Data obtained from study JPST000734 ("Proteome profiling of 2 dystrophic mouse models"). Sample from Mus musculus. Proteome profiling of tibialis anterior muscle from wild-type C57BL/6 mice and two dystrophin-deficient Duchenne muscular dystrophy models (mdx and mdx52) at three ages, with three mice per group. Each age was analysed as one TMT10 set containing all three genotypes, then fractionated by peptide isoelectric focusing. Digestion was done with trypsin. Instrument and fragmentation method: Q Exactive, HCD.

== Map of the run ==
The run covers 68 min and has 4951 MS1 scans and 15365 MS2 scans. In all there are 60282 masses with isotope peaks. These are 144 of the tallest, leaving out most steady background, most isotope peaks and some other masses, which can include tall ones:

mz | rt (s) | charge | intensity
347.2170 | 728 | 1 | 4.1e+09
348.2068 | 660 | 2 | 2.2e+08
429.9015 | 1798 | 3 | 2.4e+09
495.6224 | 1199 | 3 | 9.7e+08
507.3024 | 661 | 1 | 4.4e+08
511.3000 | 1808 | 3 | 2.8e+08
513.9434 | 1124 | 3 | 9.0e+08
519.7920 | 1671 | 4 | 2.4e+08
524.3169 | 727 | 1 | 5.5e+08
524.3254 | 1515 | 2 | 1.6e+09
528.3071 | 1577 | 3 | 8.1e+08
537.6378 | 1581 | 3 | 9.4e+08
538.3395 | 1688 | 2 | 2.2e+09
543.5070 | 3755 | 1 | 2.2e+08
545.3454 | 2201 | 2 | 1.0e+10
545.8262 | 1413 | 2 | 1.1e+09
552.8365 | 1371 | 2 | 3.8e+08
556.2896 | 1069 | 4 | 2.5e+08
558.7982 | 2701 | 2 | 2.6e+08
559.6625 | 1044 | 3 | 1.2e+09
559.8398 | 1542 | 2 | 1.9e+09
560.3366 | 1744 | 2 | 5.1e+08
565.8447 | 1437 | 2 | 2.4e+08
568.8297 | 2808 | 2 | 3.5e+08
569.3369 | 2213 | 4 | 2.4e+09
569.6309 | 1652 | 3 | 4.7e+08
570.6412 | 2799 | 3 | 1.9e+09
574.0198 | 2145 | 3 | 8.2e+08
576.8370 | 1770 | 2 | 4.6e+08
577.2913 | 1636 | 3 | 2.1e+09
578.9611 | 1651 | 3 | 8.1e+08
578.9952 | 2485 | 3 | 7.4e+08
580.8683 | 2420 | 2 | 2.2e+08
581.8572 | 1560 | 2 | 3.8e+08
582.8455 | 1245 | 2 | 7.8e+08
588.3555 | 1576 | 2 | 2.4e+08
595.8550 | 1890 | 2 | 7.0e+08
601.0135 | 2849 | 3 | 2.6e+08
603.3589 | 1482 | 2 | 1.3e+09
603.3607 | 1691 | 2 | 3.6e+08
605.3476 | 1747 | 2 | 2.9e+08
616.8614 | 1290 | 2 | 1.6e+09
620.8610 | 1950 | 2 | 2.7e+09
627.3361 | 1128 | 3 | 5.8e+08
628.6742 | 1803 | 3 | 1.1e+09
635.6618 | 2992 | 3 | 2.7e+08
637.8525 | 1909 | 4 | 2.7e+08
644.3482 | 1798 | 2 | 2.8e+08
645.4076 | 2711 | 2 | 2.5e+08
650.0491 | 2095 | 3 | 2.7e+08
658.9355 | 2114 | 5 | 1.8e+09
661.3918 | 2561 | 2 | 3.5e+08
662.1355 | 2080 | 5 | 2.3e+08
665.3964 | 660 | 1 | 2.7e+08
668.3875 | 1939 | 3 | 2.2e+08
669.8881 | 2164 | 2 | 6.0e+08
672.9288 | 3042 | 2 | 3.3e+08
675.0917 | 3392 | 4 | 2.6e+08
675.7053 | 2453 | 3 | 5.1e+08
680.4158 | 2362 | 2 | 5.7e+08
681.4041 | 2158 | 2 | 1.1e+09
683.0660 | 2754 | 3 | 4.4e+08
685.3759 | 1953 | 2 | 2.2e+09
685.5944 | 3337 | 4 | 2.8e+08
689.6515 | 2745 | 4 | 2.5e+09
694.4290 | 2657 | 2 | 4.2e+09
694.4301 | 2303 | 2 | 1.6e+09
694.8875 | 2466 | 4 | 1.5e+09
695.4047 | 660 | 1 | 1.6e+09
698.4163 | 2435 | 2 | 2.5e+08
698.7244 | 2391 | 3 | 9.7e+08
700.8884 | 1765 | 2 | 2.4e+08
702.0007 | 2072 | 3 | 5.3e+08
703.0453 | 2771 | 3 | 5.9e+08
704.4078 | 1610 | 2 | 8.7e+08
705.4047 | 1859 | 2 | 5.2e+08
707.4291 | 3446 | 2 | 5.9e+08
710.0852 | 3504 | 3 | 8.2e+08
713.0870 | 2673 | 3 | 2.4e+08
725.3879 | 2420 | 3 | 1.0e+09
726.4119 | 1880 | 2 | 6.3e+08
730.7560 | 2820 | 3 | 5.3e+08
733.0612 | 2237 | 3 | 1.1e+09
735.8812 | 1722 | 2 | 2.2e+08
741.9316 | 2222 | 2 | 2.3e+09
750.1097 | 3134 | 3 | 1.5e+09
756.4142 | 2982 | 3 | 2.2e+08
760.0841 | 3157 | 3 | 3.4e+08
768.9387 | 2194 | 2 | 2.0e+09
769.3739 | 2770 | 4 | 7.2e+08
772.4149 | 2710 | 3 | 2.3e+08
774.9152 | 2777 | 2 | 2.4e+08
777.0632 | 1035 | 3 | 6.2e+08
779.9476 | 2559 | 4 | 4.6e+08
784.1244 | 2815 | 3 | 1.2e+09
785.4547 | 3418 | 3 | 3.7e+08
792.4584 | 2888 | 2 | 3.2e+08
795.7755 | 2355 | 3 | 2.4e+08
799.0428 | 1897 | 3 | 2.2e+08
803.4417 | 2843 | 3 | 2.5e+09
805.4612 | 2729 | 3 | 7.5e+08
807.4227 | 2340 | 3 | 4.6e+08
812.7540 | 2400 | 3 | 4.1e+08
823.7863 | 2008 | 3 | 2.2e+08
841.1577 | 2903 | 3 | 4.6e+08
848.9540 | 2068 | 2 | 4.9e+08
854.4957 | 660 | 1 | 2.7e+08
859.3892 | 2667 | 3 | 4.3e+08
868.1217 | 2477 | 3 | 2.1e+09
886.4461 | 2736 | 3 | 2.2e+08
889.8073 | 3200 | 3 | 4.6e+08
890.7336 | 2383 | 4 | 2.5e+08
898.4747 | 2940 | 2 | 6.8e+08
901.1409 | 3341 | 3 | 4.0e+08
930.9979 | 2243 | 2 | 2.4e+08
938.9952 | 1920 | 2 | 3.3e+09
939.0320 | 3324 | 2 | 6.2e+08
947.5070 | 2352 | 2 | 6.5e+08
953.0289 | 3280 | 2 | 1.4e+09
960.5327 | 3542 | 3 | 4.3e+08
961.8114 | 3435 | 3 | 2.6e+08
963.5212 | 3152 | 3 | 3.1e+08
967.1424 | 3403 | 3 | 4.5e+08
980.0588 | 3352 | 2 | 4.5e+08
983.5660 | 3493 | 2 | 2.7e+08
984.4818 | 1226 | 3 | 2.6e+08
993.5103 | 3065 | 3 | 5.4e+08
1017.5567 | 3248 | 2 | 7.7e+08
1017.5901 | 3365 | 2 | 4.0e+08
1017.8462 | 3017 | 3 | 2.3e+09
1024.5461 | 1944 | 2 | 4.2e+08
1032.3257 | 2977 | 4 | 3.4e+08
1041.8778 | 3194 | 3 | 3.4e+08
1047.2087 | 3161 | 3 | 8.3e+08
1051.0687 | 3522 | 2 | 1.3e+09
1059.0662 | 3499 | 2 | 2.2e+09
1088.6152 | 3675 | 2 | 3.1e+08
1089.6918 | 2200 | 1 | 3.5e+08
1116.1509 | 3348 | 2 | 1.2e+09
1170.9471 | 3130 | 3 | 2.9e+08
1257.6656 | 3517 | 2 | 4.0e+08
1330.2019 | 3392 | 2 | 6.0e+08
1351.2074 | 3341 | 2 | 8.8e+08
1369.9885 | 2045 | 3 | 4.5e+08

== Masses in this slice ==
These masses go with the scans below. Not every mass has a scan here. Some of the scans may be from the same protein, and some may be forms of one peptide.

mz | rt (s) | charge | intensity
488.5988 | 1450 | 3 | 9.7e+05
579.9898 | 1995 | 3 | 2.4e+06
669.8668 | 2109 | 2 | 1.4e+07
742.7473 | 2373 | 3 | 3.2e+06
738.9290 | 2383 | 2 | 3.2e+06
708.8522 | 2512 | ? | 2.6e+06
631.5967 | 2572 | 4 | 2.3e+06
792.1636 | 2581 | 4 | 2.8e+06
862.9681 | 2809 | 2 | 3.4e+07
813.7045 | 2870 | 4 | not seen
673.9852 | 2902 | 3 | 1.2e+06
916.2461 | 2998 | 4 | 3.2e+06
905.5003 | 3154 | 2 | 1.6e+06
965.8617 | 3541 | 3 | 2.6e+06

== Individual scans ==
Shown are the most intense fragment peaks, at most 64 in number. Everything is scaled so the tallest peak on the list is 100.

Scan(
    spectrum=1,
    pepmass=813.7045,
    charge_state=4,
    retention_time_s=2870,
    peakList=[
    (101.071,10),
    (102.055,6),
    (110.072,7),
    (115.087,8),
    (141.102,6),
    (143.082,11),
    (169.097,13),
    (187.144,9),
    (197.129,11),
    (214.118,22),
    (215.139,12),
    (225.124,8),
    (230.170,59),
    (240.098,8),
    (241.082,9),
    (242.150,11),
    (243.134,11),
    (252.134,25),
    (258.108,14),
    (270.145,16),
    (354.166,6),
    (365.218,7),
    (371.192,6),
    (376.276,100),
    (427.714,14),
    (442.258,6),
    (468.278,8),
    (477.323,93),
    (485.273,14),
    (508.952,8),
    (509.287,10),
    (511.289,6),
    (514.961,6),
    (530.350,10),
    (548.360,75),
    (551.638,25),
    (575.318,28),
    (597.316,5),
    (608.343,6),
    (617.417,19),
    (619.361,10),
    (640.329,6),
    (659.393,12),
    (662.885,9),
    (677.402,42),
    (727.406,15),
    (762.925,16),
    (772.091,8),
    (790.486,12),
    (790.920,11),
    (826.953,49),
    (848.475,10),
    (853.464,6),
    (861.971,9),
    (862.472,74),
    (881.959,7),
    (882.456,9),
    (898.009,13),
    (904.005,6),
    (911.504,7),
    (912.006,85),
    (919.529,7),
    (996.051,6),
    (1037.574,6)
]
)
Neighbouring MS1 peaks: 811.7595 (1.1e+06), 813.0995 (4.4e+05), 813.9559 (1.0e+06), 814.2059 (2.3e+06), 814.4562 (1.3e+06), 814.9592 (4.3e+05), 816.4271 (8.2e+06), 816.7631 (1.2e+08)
Call: (+229.16)-THEEQLK(+229.16)EAQAVPATLQELEATK(+229.16) (confident, 99%)
Annotation: 101.07 immonium Q; 102.06 immonium E; 110.07 immonium H; 141.10 internal-PA-CO; 169.10 internal-PA; 187.14 internal-TL-CO; 197.13 internal-VP; 215.14 internal-TL; 225.12 internal-EL-H2O; 230.17 intact tag; 240.10 internal-EQ-H2O; 242.15 internal-QL; 243.13 internal-EL; 252.13 internal-PAT-H2O; 258.11 internal-EQ; 270.15 internal-PAT; 371.19 internal-EQL; 376.28 y1; 427.71 b5(2+); 442.26 b7(3+); 468.28 b2; 477.32 y2; 485.27 b8(3+); 508.95 b9(3+); 509.29 b9(3+) 13C; 511.29 internal-PATLQ; 530.35 y3-H2O; 548.36 y3; 551.64 b10(3+); 575.32 b11(3+); 597.32 b3; 608.34 b12(3+); 640.33 internal-PATLQE; 659.39 y4-H2O; 662.89 b7(2+); 677.40 y4; 727.41 b8(2+); 762.93 b9(2+); 790.49 y5; 826.95 b10(2+); 853.46 b11-H2O(2+); 862.47 b11(2+); 912.01 b12(2+); 919.53 y6; 996.05 b14(2+); 1037.57 b15-H2O(2+)

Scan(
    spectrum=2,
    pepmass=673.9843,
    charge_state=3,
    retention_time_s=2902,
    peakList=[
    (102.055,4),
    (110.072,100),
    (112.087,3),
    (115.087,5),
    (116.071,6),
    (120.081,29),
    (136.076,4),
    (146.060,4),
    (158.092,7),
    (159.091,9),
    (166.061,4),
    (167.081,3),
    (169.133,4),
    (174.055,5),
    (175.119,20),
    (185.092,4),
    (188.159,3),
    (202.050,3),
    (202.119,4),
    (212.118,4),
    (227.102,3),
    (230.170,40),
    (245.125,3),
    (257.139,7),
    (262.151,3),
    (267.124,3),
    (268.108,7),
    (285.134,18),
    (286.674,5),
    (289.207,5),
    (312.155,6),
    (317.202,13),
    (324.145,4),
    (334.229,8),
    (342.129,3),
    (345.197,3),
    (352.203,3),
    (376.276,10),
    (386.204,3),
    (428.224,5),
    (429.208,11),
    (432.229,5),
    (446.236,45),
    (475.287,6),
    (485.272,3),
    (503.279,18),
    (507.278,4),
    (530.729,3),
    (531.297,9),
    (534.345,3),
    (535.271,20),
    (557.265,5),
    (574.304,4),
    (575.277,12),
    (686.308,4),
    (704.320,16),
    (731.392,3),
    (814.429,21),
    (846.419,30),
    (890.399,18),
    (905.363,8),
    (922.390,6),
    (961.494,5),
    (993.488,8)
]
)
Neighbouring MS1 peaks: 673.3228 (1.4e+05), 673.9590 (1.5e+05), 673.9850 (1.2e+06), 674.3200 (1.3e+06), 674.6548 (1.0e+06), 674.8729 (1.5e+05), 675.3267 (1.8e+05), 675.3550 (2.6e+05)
Call: (+229.16)-SWPVDFHW(+31.99)EEPSSR (tentative, 45%) / (+229.16)-SW(+31.99)PVDFHWEEPSSR (doubtful, 35%)
The site of the modification is ambiguous.
Annotation for the leading candidate: 102.06 immonium E; 110.07 immonium H; 112.09 immonium R-NH3; 120.08 immonium F; 158.09 y1-NH3; 159.09 immonium W; 167.08 internal-PS-H2O; 175.12 y1; 185.09 internal-PS; 227.10 internal-EP; 230.17 intact tag; 245.13 y2-NH3; 257.14 internal-FH-CO; 262.15 y2; 285.13 internal-FH; 289.21 a1; 312.16 internal-PVD; 317.20 b1; 428.22 y4-H2O; 429.21 y4-NH3; 446.24 y4; 475.29 a2; 485.27 b2-H2O; 503.28 b2; 557.27 y5-H2O; 575.28 y5; 686.31 y6-H2O; 704.32 y6; 814.43 b5; 905.36 y7-NH3; 922.39 y7; 961.49 b6

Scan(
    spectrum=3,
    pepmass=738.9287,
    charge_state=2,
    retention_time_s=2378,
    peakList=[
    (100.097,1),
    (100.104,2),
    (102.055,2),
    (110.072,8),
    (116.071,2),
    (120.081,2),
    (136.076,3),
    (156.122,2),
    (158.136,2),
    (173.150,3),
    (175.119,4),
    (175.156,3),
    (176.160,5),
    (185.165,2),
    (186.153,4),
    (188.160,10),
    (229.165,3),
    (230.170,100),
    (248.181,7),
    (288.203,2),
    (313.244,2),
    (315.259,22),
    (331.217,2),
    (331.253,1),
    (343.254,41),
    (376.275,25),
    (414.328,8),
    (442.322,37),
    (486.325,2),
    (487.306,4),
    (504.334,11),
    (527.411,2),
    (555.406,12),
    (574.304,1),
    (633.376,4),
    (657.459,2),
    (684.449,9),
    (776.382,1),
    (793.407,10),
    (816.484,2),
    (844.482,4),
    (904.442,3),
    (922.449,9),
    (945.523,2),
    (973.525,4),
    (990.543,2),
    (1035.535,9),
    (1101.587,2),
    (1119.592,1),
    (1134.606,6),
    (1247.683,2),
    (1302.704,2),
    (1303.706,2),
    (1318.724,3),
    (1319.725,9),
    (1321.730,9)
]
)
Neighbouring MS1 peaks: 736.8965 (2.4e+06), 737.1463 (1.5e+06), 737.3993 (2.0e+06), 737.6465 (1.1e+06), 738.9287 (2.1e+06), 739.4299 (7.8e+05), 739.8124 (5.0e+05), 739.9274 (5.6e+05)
Call: (+229.16)-LVIEC(+57.02)EQK(+229.16) (confident, 99%)
Annotation: 102.06 immonium E; 230.17 intact tag; 315.26 a1; 343.25 b1; 376.28 y1; 414.33 a2; 442.32 b2; 486.33 y2-H2O; 487.31 y2-NH3; 504.33 y2; 527.41 a3; 555.41 b3; 633.38 y3; 684.45 b4; 776.38 y4-NH3; 793.41 y4; 816.48 a5; 844.48 b5; 904.44 y5-H2O; 922.45 y5; 945.52 a6; 973.53 b6; 1035.54 y6; 1101.59 b7; 1134.61 y7

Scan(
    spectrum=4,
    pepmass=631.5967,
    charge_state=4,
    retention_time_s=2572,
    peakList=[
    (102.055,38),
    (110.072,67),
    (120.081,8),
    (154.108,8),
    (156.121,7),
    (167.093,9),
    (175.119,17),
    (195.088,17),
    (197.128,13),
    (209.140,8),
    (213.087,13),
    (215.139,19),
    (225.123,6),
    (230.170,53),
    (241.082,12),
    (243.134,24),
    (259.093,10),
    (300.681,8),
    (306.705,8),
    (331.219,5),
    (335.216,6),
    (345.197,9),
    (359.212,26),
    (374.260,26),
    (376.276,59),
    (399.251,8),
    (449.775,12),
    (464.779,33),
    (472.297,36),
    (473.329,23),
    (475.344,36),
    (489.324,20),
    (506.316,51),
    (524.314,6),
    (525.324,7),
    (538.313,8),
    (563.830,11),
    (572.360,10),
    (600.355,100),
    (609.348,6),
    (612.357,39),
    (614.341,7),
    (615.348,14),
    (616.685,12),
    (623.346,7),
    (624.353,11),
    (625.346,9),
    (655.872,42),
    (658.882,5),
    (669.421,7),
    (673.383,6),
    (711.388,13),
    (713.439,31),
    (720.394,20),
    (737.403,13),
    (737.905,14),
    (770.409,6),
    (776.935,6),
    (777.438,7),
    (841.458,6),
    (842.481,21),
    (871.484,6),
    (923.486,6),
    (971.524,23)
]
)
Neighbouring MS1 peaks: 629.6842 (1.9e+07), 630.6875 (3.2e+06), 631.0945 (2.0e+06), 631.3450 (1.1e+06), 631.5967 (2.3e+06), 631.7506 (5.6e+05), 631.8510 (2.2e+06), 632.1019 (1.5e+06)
Call: (+229.16)-ELQLEELESPDITHQK(+229.16)R (fairly confident, 90%)
Annotation: 102.06 immonium E; 110.07 immonium H; 175.12 y1; 197.13 internal-IT-H2O; 213.09 internal-PD; 215.14 internal-IT; 225.12 internal-LE-H2O; 230.17 intact tag; 241.08 internal-EE-H2O; 243.13 internal-LE; 259.09 internal-EE; 331.22 a1; 359.21 b1; 399.25 y4(2+); 449.78 y5(2+); 472.30 b2; 506.32 y6(2+); 563.83 y7(2+); 572.36 a3; 600.36 b3; 612.36 y8(2+); 655.87 y9(2+); 711.39 y10-H2O(2+); 713.44 b4; 720.39 y10(2+); 776.94 y11(2+); 777.44 y11(2+) 13C; 841.46 y12(2+); 842.48 b5; 971.52 b6

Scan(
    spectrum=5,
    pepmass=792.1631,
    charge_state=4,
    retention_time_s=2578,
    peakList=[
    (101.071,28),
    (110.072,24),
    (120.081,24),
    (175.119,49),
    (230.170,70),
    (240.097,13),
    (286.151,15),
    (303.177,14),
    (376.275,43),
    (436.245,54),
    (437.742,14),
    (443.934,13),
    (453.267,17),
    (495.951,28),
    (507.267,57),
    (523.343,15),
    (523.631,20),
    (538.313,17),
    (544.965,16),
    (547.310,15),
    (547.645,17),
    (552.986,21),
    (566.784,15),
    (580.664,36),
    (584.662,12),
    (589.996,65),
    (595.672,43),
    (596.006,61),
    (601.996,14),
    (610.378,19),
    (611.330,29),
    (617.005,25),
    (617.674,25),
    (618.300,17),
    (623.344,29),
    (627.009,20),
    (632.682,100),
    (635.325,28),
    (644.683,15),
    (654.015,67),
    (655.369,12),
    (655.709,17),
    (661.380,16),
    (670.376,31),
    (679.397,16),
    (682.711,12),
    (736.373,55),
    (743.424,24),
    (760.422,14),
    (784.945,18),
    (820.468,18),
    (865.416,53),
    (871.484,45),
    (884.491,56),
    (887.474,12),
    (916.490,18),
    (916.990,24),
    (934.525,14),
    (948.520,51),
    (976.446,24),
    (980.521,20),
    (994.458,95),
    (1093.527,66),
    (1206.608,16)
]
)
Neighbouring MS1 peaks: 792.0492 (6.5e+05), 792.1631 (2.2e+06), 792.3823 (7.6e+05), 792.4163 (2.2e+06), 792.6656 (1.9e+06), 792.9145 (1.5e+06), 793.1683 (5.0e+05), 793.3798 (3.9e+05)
Call: (+229.16)-RLQEDK(+229.16)EQM(+15.99)AQQLVEETQGFQR (confident, 99%)
Annotation: 101.07 immonium Q; 120.08 immonium F; 175.12 y1; 230.17 intact tag; 286.15 y2-NH3; 303.18 y2; 436.25 b5(2+); 453.27 b7(3+); 495.95 b8(3+); 507.27 y4; 544.97 b9(3+); 611.33 b11(3+); 618.30 y5-NH3; 635.33 y5; 654.02 b12(3+); 679.40 b7(2+); 736.37 y6; 743.42 b8(2+); 865.42 y7; 871.48 b5; 916.49 b11(2+); 916.99 b11(2+) 13C; 976.45 y8-H2O; 980.52 b12(2+); 994.46 y8; 1093.53 y9; 1206.61 y10

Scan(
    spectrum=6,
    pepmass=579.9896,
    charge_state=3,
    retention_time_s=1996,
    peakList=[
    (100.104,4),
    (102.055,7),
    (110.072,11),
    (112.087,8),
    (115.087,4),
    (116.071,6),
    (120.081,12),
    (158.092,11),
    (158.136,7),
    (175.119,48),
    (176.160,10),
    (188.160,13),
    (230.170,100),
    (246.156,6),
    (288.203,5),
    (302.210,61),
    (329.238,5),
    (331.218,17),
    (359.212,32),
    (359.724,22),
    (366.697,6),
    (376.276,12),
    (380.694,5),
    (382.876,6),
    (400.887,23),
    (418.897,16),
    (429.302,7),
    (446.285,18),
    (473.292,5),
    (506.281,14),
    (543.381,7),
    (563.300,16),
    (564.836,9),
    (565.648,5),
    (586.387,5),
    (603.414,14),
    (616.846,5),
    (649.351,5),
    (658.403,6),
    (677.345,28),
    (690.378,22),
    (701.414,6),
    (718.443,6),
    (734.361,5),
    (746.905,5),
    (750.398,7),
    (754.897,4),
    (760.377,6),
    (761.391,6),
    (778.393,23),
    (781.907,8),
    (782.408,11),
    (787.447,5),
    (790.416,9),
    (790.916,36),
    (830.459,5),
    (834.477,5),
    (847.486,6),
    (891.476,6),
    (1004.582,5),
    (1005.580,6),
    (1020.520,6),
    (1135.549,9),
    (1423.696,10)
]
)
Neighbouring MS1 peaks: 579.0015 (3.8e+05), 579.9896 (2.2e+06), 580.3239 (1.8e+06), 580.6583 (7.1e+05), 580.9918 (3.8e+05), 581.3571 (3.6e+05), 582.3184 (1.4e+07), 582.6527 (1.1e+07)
Call: (+229.16)-EFGNTLEDK(+229.16)AR (confident, 99%)
Annotation: 102.06 immonium E; 112.09 immonium R-NH3; 120.08 immonium F; 158.09 y1-NH3; 175.12 y1; 230.17 intact tag; 246.16 y2; 302.21 y3(2+); 331.22 a1; 359.21 b1; 359.72 y4(2+); 429.30 internal-K(+229.16)A; 473.29 internal-DK(+229.16); 506.28 b2; 563.30 b3; 586.39 y3-NH3; 603.41 y3; 616.85 y9(2+); 649.35 a4; 677.35 b4; 690.38 y10(2+); 701.41 y4-NH3; 718.44 y4; 746.91 b9(2+); 750.40 a5; 760.38 b5-H2O; 778.39 b5; 830.46 y5-NH3; 847.49 y5; 891.48 b6; 1020.52 b7; 1135.55 b8

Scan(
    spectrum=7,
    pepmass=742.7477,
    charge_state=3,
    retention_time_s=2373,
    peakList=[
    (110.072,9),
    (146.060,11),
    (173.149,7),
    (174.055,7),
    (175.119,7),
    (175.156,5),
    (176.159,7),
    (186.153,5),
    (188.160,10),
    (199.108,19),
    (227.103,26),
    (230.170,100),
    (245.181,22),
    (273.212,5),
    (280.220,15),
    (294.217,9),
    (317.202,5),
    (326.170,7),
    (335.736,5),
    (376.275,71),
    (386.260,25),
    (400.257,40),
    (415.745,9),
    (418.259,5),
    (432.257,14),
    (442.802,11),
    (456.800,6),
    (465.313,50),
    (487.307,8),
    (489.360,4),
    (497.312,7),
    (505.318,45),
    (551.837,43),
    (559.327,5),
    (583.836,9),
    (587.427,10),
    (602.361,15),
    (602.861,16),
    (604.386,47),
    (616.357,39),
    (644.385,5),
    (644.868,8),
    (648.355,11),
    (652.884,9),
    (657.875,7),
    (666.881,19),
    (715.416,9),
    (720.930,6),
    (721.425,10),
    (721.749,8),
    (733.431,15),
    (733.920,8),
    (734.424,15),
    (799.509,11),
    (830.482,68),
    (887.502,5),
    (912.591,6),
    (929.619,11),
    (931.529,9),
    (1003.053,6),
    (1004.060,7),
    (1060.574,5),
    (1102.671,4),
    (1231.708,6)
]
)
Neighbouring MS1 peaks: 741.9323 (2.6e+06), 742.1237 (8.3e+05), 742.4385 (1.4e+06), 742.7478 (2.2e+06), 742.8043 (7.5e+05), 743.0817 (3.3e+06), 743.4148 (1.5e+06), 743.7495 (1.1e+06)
Call: (+229.16)-K(+229.16)M(+15.99)EIW(+3.99)ETPEVEK(+229.16) (fairly confident, 90%)
Annotation: 230.17 intact tag; 294.22 b1(2+); 326.17 internal-PEV; 376.28 y1; 415.75 y5(2+); 432.26 b3(2+); 487.31 y2-H2O; 505.32 y2; 583.84 b5(2+); 587.43 b1; 604.39 y3; 648.36 b6(2+); 715.42 y4-H2O; 733.43 y4; 799.51 b3-CH4SO; 830.48 y5; 912.59 b4-CH4SO; 931.53 y6; 1060.57 y7; 1102.67 b5-CH4SO; 1231.71 b6-CH4SO

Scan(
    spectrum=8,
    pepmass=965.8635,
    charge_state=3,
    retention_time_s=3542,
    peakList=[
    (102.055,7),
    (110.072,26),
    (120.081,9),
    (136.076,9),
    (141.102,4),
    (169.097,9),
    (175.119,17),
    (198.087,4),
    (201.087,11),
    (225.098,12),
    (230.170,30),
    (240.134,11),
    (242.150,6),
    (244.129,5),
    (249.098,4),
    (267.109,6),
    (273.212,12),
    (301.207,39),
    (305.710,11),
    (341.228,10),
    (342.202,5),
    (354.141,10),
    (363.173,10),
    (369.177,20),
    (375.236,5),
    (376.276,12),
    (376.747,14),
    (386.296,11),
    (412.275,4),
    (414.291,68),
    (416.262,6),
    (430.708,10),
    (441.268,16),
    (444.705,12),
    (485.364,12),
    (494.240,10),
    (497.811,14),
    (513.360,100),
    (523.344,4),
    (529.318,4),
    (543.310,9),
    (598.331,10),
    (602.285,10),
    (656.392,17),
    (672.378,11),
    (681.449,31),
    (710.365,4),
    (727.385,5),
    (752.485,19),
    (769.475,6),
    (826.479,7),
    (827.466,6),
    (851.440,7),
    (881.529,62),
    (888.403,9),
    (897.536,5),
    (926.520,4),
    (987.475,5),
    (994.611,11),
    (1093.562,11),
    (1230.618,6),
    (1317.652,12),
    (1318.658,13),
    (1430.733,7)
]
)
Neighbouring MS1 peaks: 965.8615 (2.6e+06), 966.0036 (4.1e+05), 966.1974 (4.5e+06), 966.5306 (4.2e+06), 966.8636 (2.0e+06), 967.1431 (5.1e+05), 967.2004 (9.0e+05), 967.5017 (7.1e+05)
Call: no confident match

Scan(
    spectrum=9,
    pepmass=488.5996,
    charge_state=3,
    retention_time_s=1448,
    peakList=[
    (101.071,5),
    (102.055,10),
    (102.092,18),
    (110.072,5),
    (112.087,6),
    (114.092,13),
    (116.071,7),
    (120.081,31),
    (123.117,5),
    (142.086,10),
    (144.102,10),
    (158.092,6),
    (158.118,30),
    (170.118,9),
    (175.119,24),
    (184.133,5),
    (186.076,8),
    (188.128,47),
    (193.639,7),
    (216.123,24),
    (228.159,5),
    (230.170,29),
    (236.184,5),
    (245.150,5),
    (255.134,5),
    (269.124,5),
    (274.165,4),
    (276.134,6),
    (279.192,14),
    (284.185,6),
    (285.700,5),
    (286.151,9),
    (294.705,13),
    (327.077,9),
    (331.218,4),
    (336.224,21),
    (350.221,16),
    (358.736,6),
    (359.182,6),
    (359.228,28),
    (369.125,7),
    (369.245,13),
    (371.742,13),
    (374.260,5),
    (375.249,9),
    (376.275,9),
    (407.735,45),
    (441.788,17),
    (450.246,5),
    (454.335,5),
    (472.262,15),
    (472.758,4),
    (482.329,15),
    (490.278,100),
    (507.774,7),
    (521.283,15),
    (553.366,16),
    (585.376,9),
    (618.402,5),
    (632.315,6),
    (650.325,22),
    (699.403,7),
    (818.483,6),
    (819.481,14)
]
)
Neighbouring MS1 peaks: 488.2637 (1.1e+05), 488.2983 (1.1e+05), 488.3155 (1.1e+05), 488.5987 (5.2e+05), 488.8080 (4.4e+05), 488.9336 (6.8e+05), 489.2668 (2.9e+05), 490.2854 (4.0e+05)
Call: (+229.16)-RLAEDEAFQR (confident, 99%)
Annotation: 101.07 immonium Q; 102.06 immonium E; 112.09 immonium R-NH3; 120.08 immonium F; 158.09 y1-NH3; 175.12 y1; 193.64 b1(2+); 230.17 intact tag; 285.70 b3(2+); 286.15 y2-NH3; 350.22 b4(2+); 407.74 b5(2+); 450.25 y3; 482.33 b2-NH3; 507.77 b7(2+); 521.28 y4; 553.37 b3-NH3; 632.32 y5-H2O; 650.33 y5

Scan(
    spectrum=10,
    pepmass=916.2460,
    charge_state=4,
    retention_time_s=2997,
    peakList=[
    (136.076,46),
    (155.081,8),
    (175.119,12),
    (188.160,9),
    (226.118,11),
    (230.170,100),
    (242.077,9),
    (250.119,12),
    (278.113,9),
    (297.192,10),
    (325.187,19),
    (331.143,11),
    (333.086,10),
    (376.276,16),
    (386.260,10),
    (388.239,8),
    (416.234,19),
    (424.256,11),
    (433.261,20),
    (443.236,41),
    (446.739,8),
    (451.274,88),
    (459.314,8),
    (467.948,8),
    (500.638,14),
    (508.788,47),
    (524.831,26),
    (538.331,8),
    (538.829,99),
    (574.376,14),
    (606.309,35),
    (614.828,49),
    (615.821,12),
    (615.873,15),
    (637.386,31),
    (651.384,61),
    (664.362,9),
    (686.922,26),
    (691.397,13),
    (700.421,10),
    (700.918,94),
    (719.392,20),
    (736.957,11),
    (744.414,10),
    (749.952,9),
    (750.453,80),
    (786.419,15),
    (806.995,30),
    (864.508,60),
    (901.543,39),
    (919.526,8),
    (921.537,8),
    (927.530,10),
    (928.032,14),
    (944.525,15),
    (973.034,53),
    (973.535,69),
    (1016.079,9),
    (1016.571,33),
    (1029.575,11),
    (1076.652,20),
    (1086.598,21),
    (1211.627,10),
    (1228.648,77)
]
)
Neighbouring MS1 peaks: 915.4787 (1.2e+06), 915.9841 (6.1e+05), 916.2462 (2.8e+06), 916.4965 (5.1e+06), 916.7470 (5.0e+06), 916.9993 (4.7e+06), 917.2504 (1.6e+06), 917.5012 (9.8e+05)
Call: (+229.16)-GEW(+3.99)IK(+229.16)PGAVVIDC(+57.02)GINYVPDDTK(+229.16)PNGR (fairly confident, 90%)
Annotation: 136.08 immonium Y; 155.08 internal-PG; 175.12 y1; 226.12 internal-PGA; 230.17 intact tag; 250.12 internal-NY-CO; 278.11 internal-NY; 325.19 internal-PGAV; 331.14 internal-C(+57.02)GI; 333.09 internal-DC(+57.02)G; 388.24 a2; 416.23 b2; 424.26 internal-PGAVV; 443.24 y4; 451.27 y6(2+); 459.31 internal-TK(+229.16); 508.79 y7(2+); 538.83 b5(2+); 606.31 b3; 614.83 y9(2+); 651.38 b8(2+); 664.36 y10(2+); 691.40 a4; 700.92 b9(2+); 719.39 b4; 750.45 b10(2+); 786.42 internal-PDDTK(+229.16); 807.00 b11(2+); 864.51 b12(2+); 901.54 y6; 944.53 b13(2+); 973.03 b14(2+); 973.54 b14(2+) 13C; 1016.57 y7; 1029.58 b15(2+); 1076.65 b5; 1086.60 b16(2+); 1211.63 y9-NH3; 1228.65 y9

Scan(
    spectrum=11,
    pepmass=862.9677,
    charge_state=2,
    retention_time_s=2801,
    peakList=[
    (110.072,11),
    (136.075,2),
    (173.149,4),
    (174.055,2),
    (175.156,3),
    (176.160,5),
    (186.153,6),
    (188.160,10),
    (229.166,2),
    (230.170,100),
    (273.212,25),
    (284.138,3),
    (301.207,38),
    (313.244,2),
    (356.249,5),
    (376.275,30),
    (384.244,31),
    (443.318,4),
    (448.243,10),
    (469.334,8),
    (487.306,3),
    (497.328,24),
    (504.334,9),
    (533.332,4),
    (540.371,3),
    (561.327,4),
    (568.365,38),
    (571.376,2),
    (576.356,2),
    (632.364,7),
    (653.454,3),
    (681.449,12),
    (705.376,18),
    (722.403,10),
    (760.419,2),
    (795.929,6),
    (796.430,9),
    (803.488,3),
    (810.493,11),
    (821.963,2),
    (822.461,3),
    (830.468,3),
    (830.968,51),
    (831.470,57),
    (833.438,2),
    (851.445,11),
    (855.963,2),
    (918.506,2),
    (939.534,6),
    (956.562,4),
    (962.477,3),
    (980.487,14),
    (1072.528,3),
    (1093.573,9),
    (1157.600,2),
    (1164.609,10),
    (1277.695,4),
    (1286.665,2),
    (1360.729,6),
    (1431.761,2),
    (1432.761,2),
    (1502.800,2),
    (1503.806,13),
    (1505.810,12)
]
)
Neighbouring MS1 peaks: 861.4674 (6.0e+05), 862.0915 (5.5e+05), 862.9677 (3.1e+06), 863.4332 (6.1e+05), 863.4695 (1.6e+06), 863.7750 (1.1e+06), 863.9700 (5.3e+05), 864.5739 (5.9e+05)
Call: (+229.16)-AM(+15.99)LAIEEW(+31.99)QK(+229.16) (fairly confident, 90%)
Annotation: 230.17 intact tag; 273.21 a1; 301.21 b1; 376.28 y1; 384.24 b2-CH4SO; 448.24 b2; 487.31 y2-NH3; 497.33 b3-CH4SO; 504.33 y2; 533.33 a3; 561.33 b3; 568.37 b4-CH4SO; 632.36 b4; 681.45 b5-CH4SO; 705.38 y3-NH3; 722.40 y3; 810.49 b6-CH4SO; 830.97 precursor-CH4SO(2+); 831.47 precursor-CH4SO(2+) 13C; 833.44 y4-H2O; 851.45 y4; 939.53 b7-CH4SO; 962.48 y5-H2O; 980.49 y5; 1093.57 y6; 1157.60 b8-CH4SO; 1164.61 y7; 1277.70 y8; 1360.73 y9-CH4SO

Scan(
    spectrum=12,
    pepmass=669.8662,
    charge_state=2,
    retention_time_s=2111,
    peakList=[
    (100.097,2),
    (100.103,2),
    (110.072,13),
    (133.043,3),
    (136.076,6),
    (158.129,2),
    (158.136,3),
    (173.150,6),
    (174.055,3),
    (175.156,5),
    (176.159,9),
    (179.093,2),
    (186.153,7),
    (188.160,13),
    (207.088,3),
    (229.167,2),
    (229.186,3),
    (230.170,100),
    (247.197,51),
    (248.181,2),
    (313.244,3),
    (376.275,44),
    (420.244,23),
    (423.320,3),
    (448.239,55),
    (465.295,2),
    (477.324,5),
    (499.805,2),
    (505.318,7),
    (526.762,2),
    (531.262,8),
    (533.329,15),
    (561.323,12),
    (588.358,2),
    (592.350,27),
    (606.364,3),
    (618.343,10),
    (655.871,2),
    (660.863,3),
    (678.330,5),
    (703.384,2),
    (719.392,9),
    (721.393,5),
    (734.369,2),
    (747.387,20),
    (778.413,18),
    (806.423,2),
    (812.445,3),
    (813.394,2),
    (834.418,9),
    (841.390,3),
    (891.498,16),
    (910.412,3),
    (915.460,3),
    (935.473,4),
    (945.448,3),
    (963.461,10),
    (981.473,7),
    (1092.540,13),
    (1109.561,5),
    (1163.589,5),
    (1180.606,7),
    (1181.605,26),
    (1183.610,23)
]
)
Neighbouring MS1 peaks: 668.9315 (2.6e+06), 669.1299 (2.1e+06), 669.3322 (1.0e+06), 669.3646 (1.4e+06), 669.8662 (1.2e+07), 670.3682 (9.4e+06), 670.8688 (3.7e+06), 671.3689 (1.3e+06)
Call: (+229.16)-W(+31.99)LGESEK(+229.16) (fairly confident, 90%)
Annotation: 230.17 intact tag; 376.28 y1; 420.24 a1; 448.24 b1; 505.32 y2; 533.33 a2; 561.32 b2; 592.35 y3; 618.34 b3; 660.86 precursor-H2O(2+); 703.38 y4-H2O; 719.39 a4; 721.39 y4; 747.39 b4; 778.41 y5; 806.42 a5; 834.42 b5; 891.50 y6; 945.45 b6-H2O; 963.46 b6

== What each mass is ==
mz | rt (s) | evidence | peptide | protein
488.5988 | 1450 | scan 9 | (+229.16)-RLAEDEAFQR | Plec
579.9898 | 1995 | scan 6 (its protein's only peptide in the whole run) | (+229.16)-EFGNTLEDK(+229.16)AR | Apoc1 (rests on one peptide)
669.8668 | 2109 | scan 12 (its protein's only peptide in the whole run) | (+229.16)-W(+31.99)LGESEK(+229.16) | Vps4b (or a close relative) (rests on one peptide)
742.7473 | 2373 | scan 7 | (+229.16)-K(+229.16)M(+15.99)EIW(+3.99)ETPEVEK(+229.16) | Ehbp1l1
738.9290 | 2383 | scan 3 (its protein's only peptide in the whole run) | (+229.16)-LVIEC(+57.02)EQK(+229.16) | Gabpa (rests on one peptide)
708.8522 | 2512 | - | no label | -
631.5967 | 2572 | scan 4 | (+229.16)-ELQLEELESPDITHQK(+229.16)R | Trak1
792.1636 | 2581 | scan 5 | (+229.16)-RLQEDK(+229.16)EQM(+15.99)AQQLVEETQGFQR | Plec
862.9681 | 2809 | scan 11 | (+229.16)-AM(+15.99)LAIEEW(+31.99)QK(+229.16) | Ehbp1l1
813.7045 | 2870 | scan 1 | (+229.16)-THEEQLK(+229.16)EAQAVPATLQELEATK(+229.16) | Plec
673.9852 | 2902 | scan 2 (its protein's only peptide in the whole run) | (+229.16)-SWPVDFHW(+31.99)EEPSSR (only a guess) | Abhd16a, if the peptide is right (rests on one peptide)
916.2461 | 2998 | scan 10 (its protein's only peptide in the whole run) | (+229.16)-GEW(+3.99)IK(+229.16)PGAVVIDC(+57.02)GINYVPDDTK(+229.16)PNGR | Mthfd1 (rests on one peptide)
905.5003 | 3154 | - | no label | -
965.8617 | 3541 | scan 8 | no label | -

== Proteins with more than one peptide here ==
- Scans 1, 5 and 9: 3 peptides of Plectin (Plec, Q9QXS1). These scans cover residues 1252-1274, 2013-2022 and 2490-2511 of its 4691 residues.
- Scans 7 and 11: 2 peptides of EH domain-binding protein 1-like protein 1 (Ehbp1l1, Q99MS7). These scans cover residues 954-965 and 1640-1649 of its 1716 residues.